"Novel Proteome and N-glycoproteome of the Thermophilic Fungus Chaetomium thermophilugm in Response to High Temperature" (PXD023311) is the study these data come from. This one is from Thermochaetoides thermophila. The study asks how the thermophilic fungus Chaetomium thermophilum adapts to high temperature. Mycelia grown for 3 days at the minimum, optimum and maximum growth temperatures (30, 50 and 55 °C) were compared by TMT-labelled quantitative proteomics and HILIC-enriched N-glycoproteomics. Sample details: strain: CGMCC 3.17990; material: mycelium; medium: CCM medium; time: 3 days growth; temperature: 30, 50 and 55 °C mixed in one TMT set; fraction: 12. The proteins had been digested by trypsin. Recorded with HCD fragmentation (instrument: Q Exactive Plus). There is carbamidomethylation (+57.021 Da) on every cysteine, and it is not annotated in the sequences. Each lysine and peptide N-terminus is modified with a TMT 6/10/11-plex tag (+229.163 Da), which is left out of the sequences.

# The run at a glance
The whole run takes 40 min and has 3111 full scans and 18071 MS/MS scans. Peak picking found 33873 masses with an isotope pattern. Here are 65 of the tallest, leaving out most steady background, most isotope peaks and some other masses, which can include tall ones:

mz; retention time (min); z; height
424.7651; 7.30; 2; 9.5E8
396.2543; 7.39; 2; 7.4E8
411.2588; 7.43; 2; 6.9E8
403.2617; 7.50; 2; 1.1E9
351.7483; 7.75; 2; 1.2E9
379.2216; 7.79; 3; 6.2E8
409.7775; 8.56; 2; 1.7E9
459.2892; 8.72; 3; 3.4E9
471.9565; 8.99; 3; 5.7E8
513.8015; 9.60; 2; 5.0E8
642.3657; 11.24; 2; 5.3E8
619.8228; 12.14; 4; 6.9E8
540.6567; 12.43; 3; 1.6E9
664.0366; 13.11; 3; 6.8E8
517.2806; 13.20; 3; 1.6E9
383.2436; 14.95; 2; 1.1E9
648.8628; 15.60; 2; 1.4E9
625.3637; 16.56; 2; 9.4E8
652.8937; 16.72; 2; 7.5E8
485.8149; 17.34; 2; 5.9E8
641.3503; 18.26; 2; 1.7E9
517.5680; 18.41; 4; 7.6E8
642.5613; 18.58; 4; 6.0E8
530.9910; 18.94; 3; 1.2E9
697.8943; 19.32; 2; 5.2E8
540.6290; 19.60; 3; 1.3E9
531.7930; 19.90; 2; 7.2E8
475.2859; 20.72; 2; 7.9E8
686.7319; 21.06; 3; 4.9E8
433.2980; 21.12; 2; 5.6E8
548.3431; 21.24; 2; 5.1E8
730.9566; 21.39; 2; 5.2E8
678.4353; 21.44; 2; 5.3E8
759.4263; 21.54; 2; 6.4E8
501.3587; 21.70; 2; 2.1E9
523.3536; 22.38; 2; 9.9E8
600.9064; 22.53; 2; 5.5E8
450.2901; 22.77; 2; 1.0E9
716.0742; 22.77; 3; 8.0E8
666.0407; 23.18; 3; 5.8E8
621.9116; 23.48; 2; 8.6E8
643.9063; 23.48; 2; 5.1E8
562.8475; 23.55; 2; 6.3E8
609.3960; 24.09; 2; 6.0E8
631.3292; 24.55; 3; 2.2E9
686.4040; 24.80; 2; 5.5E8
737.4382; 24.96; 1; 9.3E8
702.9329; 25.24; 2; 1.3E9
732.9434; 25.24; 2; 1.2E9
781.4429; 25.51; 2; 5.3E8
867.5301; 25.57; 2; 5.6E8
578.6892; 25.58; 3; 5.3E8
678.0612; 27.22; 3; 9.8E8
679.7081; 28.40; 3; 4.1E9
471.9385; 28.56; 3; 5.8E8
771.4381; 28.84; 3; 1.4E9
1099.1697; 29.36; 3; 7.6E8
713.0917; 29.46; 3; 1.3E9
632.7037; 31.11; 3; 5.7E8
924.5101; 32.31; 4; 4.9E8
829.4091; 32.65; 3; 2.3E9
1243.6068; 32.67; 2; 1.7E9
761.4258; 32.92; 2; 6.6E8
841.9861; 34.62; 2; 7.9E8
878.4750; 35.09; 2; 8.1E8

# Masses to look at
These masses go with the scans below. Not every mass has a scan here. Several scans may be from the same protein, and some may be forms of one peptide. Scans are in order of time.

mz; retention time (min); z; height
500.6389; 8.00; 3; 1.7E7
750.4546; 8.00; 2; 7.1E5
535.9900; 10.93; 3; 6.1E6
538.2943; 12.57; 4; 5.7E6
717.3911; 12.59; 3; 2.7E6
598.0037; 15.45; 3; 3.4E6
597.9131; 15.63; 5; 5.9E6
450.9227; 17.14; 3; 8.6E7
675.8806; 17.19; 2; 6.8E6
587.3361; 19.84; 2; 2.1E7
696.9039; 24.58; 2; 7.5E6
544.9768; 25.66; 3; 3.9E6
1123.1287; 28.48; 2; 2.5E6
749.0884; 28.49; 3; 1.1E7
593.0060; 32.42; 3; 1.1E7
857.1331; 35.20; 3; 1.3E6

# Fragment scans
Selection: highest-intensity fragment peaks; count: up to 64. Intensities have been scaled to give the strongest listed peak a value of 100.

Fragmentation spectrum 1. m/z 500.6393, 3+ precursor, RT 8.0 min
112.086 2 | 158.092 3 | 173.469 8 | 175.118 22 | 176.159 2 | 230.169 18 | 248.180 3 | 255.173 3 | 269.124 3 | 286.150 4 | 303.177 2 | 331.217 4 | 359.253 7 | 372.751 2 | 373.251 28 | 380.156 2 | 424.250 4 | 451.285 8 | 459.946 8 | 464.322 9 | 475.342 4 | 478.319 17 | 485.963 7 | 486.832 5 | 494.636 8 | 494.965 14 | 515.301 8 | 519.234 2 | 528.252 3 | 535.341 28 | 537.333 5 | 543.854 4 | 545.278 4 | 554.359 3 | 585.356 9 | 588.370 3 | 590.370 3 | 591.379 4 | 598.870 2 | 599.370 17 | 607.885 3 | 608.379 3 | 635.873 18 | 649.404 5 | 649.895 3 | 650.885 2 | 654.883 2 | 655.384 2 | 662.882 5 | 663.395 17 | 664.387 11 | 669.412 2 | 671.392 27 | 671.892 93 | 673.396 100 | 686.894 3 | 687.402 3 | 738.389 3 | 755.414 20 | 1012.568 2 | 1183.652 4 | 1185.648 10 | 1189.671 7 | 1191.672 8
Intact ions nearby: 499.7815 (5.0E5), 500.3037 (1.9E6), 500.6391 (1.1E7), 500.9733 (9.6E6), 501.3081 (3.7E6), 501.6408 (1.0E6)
Shortlist: {"TGKPLNQQR": "very strong, 99%"}
Source protein: Vacuolar protein sorting-associated protein 1 (CTHT_0061810, G0SFF0, Chaetomium thermophilum)
Fragment annotation:
ion	m/z
imm. R-17	112.086
y1-17	158.092
y1	175.118
tag ion	230.169
y2-17	286.150
y2	303.177
b1	331.217
b3^2	373.251
b5^2	478.319
parent-18^3	494.636
parent-17^3	494.965
y4-17	528.252
b6^2	535.341
y4	545.278
y8^2	585.356
b7-18^2	590.370
b7^2	599.370
b8-17^2	654.883
b8-17^2 13C	655.384
b8^2	663.395
y6-17	738.389
y6	755.414

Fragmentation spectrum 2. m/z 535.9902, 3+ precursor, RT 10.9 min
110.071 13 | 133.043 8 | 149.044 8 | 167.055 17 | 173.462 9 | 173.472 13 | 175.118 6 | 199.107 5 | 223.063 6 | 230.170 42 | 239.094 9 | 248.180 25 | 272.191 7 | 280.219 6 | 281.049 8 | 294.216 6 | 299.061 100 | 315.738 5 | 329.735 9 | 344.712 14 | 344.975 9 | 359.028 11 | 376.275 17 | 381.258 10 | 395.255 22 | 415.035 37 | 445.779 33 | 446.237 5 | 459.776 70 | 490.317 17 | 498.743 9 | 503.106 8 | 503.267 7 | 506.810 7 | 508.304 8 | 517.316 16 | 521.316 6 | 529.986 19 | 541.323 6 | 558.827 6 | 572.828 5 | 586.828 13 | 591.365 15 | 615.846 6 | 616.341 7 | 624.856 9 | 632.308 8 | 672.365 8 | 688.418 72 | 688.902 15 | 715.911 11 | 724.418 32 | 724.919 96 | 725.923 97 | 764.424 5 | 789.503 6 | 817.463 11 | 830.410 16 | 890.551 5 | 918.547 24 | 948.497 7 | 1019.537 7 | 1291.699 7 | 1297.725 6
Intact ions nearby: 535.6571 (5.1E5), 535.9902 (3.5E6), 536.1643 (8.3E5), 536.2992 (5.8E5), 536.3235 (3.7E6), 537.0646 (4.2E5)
Shortlist: {"KAMEPTNK": "very strong, 99%"}
Source protein: Vacuolar protein sorting-associated protein 1 (CTHT_0061810, G0SFF0, Chaetomium thermophilum)
Fragment annotation:
ion	m/z
tag ion	230.170
b1^2	294.216
b2^2	329.735
y4^2	344.712
y1	376.275
b3^2	395.255
b4^2	459.776
y2	490.317
b5^2	508.304
parent-18^3	529.986
b6^2	558.827
y3	591.365
b7^2	615.846
y4	688.418
b3	789.503
y5	817.463
a4	890.551
b4	918.547
y6	948.497
y7	1019.537

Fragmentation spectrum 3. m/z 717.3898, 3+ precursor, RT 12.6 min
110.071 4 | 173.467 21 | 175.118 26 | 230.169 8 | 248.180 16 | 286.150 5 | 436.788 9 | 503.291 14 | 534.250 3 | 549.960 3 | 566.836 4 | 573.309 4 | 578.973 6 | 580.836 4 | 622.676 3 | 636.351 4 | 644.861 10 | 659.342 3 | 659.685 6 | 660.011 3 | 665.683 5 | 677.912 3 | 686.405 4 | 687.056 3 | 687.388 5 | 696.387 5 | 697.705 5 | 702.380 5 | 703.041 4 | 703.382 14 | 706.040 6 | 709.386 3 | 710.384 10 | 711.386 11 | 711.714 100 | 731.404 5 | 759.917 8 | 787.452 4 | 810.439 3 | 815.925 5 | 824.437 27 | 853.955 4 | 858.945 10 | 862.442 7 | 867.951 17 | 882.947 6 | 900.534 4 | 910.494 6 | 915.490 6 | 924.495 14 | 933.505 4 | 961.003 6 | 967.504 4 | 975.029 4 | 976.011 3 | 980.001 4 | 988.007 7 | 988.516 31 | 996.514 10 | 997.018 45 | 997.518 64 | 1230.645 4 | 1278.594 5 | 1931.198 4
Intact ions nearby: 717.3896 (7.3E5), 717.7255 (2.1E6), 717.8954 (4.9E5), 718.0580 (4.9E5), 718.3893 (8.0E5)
Shortlist: {"RKECQQMVESLQR": "very strong, 99%"}
Source protein: Vacuolar protein sorting-associated protein 1 (CTHT_0061810, G0SFF0, Chaetomium thermophilum)
Fragment annotation:
ion	m/z
y1	175.118
tag ion	230.169
y2-17	286.150
b3^2	436.788
y4	503.291
b5^2	580.836
b6-17^2	636.351
b6^2	644.861
b7^2	710.384
parent-18^3	711.386
parent-17^3	711.714
y6	731.404
b8^2	759.917
b9-17^2	815.925
b9^2	824.437
b10-18^2	858.945
y7	862.442
b10^2	867.951
y12^2	882.947
b11-18^2	915.490
b11^2	924.495
b12^2	988.516
y10	1278.594

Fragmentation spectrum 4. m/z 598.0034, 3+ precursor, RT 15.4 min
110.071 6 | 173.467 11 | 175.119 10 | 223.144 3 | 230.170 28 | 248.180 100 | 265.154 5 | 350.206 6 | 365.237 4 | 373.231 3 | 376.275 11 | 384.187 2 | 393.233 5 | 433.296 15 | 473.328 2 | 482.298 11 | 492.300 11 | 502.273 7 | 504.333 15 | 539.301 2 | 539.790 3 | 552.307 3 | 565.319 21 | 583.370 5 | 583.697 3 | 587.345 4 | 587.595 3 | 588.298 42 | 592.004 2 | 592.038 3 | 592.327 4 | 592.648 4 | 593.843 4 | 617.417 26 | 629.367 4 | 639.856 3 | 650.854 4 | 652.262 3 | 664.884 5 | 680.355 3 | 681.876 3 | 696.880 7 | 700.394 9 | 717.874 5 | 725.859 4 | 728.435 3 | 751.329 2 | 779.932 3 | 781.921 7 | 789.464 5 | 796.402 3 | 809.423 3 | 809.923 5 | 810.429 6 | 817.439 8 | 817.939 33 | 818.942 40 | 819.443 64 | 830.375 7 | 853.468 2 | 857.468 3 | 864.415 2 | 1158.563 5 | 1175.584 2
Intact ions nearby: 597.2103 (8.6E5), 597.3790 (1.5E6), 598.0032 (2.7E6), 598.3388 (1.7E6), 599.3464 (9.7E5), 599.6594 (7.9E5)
Shortlist: {"YVPREEGDLAGK": "very strong, 99%"}
Source protein: F-box domain-containing protein (CTHT_0067270, G0SGR3, Chaetomium thermophilum)
Fragment annotation:
ion	m/z
tag ion	230.170
a1	365.237
b4^2	373.231
y1	376.275
b1	393.233
y2	433.296
b2	492.300
b6^2	502.273
y3	504.333
b8^2	588.298
parent-18^3	592.004
parent-17^3	592.327
y4	617.417
y10^2	650.854
b10^2	680.355
y11^2	700.394
y6	789.464
b5-17	857.468
b8-17	1158.563
b8	1175.584

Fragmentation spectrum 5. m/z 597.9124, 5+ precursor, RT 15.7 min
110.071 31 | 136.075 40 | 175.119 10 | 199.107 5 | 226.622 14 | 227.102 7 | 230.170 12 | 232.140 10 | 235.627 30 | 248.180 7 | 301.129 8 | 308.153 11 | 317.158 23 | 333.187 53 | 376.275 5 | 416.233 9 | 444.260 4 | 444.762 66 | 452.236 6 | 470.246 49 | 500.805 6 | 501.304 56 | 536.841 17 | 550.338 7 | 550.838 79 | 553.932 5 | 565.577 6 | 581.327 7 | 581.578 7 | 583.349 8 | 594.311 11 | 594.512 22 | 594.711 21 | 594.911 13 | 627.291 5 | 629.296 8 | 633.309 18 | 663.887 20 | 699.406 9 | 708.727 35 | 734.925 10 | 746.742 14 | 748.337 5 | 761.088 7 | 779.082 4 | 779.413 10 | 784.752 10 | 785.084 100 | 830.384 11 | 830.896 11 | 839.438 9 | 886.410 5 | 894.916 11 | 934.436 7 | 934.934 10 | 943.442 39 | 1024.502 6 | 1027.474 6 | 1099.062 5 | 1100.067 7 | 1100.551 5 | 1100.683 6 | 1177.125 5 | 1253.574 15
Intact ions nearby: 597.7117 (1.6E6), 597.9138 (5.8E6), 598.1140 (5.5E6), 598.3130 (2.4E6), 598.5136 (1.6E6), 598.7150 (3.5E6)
Shortlist: {"ADKDLVPEAAIRPSSDNDYHTGR": "very strong, 99%"}
Source protein: Uncharacterized protein (CTHT_0057380, G0SCI7, Chaetomium thermophilum)
Fragment annotation:
ion	m/z
imm. H	110.071
imm. Y	136.075
y1	175.119
int(PE-28)	199.107
y4-18^2	226.622
int(PE)	227.102
tag ion	230.170
y2	232.140
y4^2	235.627
int(YH)	301.129
y5-18^2	308.153
y5^2	317.158
y3	333.187
b2	416.233
b4^2	444.762
y4-18	452.236
y4	470.246
b5^2	501.304
b6^2	550.838
y15^3	553.932
parent-18^5	594.311
parent-17^5	594.512
parent-17^5 13C	594.711
parent-17^5 13C2	594.911
y17^3	629.296
y5	633.309
b8^2	663.887
b9^2	699.406
b16^3	708.727
b10^2	734.925
b17^3	746.742
y6	748.337
b18^3	785.084
b19^3	839.438
y16-17^2	886.410
y16^2	894.916
y17-18^2	934.436
y17-17^2	934.934
y17^2	943.442
b18^2	1177.125

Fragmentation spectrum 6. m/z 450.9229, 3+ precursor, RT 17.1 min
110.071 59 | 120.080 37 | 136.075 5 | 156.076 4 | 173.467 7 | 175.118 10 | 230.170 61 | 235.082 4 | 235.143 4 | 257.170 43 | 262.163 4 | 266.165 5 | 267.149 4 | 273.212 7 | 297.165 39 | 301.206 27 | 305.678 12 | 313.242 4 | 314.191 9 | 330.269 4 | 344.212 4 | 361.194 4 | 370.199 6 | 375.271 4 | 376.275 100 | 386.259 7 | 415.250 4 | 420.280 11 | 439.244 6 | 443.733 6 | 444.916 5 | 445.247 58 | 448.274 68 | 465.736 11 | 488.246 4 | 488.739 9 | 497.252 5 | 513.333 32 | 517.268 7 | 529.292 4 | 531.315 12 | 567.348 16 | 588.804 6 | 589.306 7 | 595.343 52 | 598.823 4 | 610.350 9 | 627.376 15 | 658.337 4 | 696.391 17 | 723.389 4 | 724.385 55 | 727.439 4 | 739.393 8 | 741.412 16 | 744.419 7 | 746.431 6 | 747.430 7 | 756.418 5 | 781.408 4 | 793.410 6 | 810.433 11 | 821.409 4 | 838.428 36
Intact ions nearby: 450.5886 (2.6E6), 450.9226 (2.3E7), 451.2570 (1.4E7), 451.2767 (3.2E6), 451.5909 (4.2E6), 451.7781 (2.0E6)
Shortlist: {"AFFENHK": "very strong, 99%"}
Source protein: Vacuolar protein sorting-associated protein 1 (CTHT_0061810, G0SFF0, Chaetomium thermophilum)
Fragment annotation:
ion	m/z
imm. H	110.071
imm. F	120.080
tag ion	230.170
y2^2	257.170
a1	273.212
b1	301.206
y3-17^2	305.678
y3^2	314.191
y4-17^2	370.199
y1	376.275
a2	420.280
y5-17^2	443.733
parent-18^3	444.916
parent-17^3	445.247
b2	448.274
b6^2	488.246
y2	513.333
y6-17^2	517.268
a3	567.348
b3	595.343
y3-17	610.350
y3	627.376
a4	696.391
b4	724.385
y4-17	739.393
y4	756.418
a5	810.433
b5-17	821.409
b5	838.428

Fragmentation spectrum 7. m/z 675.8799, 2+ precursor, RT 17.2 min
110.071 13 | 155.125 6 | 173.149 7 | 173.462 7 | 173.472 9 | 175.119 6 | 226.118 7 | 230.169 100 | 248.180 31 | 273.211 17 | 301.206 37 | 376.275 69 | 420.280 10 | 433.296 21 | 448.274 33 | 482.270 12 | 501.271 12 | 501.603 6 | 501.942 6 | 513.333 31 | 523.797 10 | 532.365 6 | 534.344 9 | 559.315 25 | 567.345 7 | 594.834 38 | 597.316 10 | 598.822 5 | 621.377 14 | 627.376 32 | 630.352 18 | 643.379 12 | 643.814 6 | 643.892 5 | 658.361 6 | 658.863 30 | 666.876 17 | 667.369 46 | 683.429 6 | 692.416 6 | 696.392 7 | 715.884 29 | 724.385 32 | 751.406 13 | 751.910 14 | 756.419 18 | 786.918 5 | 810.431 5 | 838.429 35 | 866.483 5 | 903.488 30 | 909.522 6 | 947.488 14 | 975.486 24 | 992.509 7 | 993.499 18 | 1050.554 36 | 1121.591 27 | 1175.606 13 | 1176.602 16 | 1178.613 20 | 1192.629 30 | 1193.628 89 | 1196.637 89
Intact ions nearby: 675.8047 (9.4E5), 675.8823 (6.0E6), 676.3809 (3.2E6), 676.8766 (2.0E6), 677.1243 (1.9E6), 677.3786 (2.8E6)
The same neutral mass as scan 6, at another charge and at about the same time. Recurring here: scan 6's b1, b2, b4, b5, y1, y2, y3 and y4.
Shortlist: {"AFFENHK": "very strong, 99%"}
Source protein: Vacuolar protein sorting-associated protein 1 (CTHT_0061810, G0SFF0, Chaetomium thermophilum)
Fragment annotation:
ion	m/z
imm. H	110.071
tag ion	230.169
a1	273.211
b1	301.206
y1	376.275
a2	420.280
b2	448.274
y2	513.333
a3	567.345
y3	627.376
parent-18^2	666.876
parent-17^2	667.369
a4	696.392
b4	724.385
y4	756.419
a5	810.431
b5	838.429
y5	903.488
a6	947.488
b6	975.486
y6	1050.554

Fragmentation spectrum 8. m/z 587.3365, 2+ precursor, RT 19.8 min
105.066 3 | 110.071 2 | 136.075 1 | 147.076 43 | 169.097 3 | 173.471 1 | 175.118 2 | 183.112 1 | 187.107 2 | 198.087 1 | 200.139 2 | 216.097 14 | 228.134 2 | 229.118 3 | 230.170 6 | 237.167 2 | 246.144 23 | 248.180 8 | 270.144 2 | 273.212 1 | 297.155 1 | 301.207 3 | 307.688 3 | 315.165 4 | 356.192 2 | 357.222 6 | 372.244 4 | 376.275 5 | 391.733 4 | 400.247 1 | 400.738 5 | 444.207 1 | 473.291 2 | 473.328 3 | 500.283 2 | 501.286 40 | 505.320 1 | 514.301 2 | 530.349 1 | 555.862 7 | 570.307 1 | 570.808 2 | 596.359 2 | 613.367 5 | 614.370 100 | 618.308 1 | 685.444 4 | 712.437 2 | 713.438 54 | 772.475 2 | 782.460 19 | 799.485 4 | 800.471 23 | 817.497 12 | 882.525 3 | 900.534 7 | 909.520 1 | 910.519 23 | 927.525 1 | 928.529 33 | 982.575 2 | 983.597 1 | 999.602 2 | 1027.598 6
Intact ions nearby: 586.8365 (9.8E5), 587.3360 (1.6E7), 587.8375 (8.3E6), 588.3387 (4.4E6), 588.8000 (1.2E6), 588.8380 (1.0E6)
Shortlist: {"AAEIVSQVQ": "very strong, 99%"}
Source protein: Vacuolar protein sorting-associated protein 1 (CTHT_0061810, G0SFF0, Chaetomium thermophilum)
Fragment annotation:
ion	m/z
y1	147.076
int(VS-18)	169.097
int(VS)	187.107
int(SQ-18)	198.087
int(SQ)	216.097
y2-18	228.134
y2-17	229.118
tag ion	230.170
y2	246.144
a1	273.212
int(VSQ-18)	297.155
b1	301.207
int(VSQ)	315.165
y3-18	356.192
b2	372.244
y4-17	444.207
a3	473.291
b3	501.286
b4-18	596.359
b4	614.370
a5	685.444
b5	713.438
a6	772.475
b6-18	782.460
b6	800.471
a7	900.534
b7-18	910.519
b7	928.529
a8	999.602
b8	1027.598

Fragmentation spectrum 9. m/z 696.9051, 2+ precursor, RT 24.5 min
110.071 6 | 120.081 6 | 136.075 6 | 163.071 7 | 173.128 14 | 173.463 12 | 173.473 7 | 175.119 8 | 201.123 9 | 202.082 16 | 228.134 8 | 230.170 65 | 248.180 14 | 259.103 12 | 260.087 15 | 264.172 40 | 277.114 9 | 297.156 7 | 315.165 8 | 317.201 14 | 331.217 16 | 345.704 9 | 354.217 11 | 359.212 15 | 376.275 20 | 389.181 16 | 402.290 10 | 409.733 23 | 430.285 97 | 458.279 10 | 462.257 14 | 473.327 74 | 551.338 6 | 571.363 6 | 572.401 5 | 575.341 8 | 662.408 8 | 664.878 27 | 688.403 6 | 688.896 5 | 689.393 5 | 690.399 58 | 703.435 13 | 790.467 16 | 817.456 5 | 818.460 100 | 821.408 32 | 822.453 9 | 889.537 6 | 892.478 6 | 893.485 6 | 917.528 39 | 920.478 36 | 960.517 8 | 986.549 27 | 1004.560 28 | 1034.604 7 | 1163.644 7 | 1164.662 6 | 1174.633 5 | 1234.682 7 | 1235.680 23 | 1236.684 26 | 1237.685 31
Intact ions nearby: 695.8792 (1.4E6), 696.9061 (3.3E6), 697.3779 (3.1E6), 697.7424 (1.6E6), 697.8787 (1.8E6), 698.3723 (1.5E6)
Shortlist: {"TMIDMVPK": "very strong, 99%"}
Source protein: Vacuolar protein sorting-associated protein 1 (CTHT_0061810, G0SFF0, Chaetomium thermophilum)
Fragment annotation:
ion	m/z
tag ion	230.170
b1	331.217
y1	376.275
y5^2	409.733
b2	462.257
y2	473.327
y3	572.401
b3	575.341
y4	703.435
y5	818.460
b5	821.408
a6	892.478
a6 13C	893.485
b6	920.478

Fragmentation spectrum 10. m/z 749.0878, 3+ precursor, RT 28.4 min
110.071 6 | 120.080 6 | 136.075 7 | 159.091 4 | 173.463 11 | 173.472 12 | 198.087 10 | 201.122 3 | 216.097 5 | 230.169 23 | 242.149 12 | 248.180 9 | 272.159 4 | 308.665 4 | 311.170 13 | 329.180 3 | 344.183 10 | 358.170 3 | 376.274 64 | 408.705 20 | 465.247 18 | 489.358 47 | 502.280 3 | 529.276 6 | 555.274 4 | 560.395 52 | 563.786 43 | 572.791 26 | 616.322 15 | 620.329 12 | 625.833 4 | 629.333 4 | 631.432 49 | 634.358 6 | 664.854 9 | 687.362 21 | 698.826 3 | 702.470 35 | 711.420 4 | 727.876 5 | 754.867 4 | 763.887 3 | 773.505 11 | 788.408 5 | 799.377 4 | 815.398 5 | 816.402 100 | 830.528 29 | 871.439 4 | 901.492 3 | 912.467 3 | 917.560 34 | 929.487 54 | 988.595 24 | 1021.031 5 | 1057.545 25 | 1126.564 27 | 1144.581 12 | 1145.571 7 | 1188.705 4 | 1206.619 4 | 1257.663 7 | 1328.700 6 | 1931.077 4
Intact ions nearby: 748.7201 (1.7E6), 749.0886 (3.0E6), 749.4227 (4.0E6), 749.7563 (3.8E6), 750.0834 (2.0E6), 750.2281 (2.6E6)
Shortlist: {"ASNNAELQSLASGAAAAIK": "very strong, 99%"}
Source protein: Carboxypeptidase M14A (CTHT_0018930, G0S2Y4, Chaetomium thermophilum)
Fragment annotation:
ion	m/z
int(QS-18)	198.087
int(SL)	201.122
int(QS)	216.097
tag ion	230.169
int(LQ)	242.149
int(SLA)	272.159
int(LQS-18)	311.170
int(LQS)	329.180
y1	376.274
y2	489.358
b3	502.280
y3	560.395
b4	616.322
y4	631.432
b5	687.362
y5	702.470
y6	773.505
a6	788.408
b6-17	799.377
b6	816.402
y7	830.528
a7	901.492
b7-17	912.467
y8	917.560
b7	929.487
y9	988.595
b8	1057.545
b9-18	1126.564
b9	1144.581
y11	1188.705
b10	1257.663
b11	1328.700

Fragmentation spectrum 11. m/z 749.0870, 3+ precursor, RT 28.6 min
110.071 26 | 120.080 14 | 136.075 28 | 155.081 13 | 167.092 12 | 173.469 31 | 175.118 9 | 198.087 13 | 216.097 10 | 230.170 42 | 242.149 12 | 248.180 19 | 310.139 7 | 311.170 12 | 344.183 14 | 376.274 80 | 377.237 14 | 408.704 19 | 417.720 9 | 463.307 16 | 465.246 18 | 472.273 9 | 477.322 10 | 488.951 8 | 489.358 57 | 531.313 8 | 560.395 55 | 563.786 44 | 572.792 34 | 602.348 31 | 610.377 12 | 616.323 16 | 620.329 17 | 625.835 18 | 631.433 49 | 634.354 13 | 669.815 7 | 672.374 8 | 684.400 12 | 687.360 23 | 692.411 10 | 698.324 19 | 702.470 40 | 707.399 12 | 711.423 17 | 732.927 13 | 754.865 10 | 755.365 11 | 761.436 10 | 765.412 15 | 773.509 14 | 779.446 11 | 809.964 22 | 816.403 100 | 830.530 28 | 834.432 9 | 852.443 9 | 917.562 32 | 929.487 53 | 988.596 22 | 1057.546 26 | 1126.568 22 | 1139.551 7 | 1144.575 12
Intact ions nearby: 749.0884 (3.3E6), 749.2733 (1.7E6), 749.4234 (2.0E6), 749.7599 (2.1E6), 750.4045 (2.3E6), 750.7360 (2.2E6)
Same precursor as scan 10 and at about the same time. Recurring here: that scan's y2, y3, y4, y5, y6, y7, y8 and y9.
Shortlist: {"ASNNAELQSLASGAAAAIK": "very strong, 99%"}
Source protein: Carboxypeptidase M14A (CTHT_0018930, G0S2Y4, Chaetomium thermophilum)
Fragment annotation:
ion	m/z
int(QS-18)	198.087
int(QS)	216.097
tag ion	230.170
int(LQ)	242.149
y1	376.274
y2	489.358
y3	560.395
b4	616.323
y4	631.433
b5	687.360
y5	702.470
y6	773.509
b6	816.403
y7	830.530
y8	917.562
b7	929.487
y9	988.596
b8	1057.546
b9-18	1126.568
b9	1144.575

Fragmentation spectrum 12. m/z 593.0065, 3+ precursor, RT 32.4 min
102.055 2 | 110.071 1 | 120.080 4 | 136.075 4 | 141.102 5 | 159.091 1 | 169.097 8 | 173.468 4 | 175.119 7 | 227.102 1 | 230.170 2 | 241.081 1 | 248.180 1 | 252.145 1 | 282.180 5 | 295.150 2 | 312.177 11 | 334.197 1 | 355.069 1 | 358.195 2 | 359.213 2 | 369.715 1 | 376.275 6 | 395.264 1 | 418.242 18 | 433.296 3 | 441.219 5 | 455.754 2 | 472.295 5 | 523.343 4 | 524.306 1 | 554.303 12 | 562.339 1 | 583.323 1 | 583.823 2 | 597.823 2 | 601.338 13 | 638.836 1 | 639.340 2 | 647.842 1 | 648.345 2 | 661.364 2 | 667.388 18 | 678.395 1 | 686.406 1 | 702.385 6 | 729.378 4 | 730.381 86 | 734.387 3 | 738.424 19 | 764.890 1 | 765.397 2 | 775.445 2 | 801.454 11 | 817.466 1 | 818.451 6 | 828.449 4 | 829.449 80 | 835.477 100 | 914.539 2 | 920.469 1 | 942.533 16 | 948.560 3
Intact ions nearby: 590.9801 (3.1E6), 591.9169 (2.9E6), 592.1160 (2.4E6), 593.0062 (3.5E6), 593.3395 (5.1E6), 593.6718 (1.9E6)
Shortlist: {"ELEEVIPALLEHR": "very strong, 99%"}
Source protein: F-box domain-containing protein (CTHT_0067270, G0SGR3, Chaetomium thermophilum)
Fragment annotation:
ion	m/z
imm. E	102.055
imm. H	110.071
int(PA-28)	141.102
int(PA)	169.097
y1	175.119
tag ion	230.170
int(IPA)	282.180
y2-17	295.150
y2	312.177
y5^2	334.197
b1	359.213
y6^2	369.715
int(IPAL)	395.264
y7^2	418.242
y3	441.219
b2	472.295
int(PALLE)	524.306
y4	554.303
b3-18	583.323
b3	601.338
int(PALLEH)	661.364
y5	667.388
a4	702.385
b4	730.381
y6	738.424
a5	801.454
y7-18	817.466
y7-17	818.451
b5	829.449
y7	835.477
a6	914.539
b6	942.533
y8	948.560

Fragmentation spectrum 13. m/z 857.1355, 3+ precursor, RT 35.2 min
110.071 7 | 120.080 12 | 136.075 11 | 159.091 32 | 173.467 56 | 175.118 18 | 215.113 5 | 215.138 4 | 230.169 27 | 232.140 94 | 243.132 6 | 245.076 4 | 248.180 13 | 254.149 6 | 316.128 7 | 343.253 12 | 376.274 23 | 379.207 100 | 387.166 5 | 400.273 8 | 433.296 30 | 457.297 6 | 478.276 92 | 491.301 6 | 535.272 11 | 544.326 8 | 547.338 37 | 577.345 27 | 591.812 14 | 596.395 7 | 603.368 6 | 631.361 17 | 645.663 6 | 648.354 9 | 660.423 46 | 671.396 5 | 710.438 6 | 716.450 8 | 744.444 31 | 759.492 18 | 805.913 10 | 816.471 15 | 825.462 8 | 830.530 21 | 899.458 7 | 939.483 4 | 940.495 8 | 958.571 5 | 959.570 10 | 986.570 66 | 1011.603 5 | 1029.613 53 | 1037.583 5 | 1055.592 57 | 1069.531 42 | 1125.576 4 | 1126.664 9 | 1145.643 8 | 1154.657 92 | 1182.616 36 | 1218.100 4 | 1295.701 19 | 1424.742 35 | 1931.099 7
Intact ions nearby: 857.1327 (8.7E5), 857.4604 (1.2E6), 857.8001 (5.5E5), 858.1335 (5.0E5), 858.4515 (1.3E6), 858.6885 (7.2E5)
Shortlist: {"LGPVNDDELLEWEAVINGK": "very strong, 99%"}
Source protein: Putative ubiquitin protein (CTHT_0057920, G0SCP1, Chaetomium thermophilum)
Fragment annotation:
ion	m/z
imm. W	159.091
tag ion	230.169
int(GPV)	254.149
b1	343.253
y1	376.274
int(WEA)	387.166
b2	400.273
y2	433.296
y3	547.338
b4	596.395
y4	660.423
b5	710.438
y5	759.492
b6	825.462
y6	830.530
b7	940.495
y7	959.570
b8	1069.531
y8	1145.643
b9	1182.616
b10	1295.701
b11	1424.742

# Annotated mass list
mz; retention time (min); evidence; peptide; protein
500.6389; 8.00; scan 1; TGKPLNQQR; Vacuolar protein sorting-associated protein 1 (G0SFF0)
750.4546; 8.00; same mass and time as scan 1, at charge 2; TGKPLNQQR; Vacuolar protein sorting-associated protein 1 (G0SFF0)
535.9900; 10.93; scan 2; KAMEPTNK; Vacuolar protein sorting-associated protein 1 (G0SFF0)
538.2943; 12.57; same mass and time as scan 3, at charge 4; RKECQQMVESLQR; Vacuolar protein sorting-associated protein 1 (G0SFF0)
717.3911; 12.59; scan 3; RKECQQMVESLQR; Vacuolar protein sorting-associated protein 1 (G0SFF0)
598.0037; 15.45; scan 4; YVPREEGDLAGK; F-box domain-containing protein (G0SGR3)
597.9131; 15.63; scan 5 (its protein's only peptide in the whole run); ADKDLVPEAAIRPSSDNDYHTGR; Uncharacterized protein (G0SCI7) (rests on one peptide)
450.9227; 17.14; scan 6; AFFENHK; Vacuolar protein sorting-associated protein 1 (G0SFF0)
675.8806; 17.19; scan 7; AFFENHK; Vacuolar protein sorting-associated protein 1 (G0SFF0)
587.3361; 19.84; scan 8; AAEIVSQVQ; Vacuolar protein sorting-associated protein 1 (G0SFF0)
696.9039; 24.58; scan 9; TMIDMVPK; Vacuolar protein sorting-associated protein 1 (G0SFF0)
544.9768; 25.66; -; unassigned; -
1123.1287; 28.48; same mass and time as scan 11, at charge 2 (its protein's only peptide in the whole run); ASNNAELQSLASGAAAAIK; Carboxypeptidase M14A (G0S2Y4) (rests on one peptide)
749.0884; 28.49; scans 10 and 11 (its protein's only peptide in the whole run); ASNNAELQSLASGAAAAIK; Carboxypeptidase M14A (G0S2Y4) (rests on one peptide)
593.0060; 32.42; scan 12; ELEEVIPALLEHR; F-box domain-containing protein (G0SGR3)
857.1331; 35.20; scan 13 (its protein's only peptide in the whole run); LGPVNDDELLEWEAVINGK; Putative ubiquitin protein (G0SCP1) (rests on one peptide)

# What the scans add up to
- Scans 1, 2, 3, 6, 7, 8 and 9: 6 peptides of Vacuolar protein sorting-associated protein 1 (CTHT_0061810, G0SFF0, Chaetomium thermophilum). These scans cover residues 291-297, 499-506, 552-560, 628-635 and 677-698 of its 698 residues.
- Scans 4 and 12: 2 peptides of F-box domain-containing protein (CTHT_0067270, G0SGR3, Chaetomium thermophilum). These scans cover residues 1629-1641 and 1688-1699 of its 1827 residues.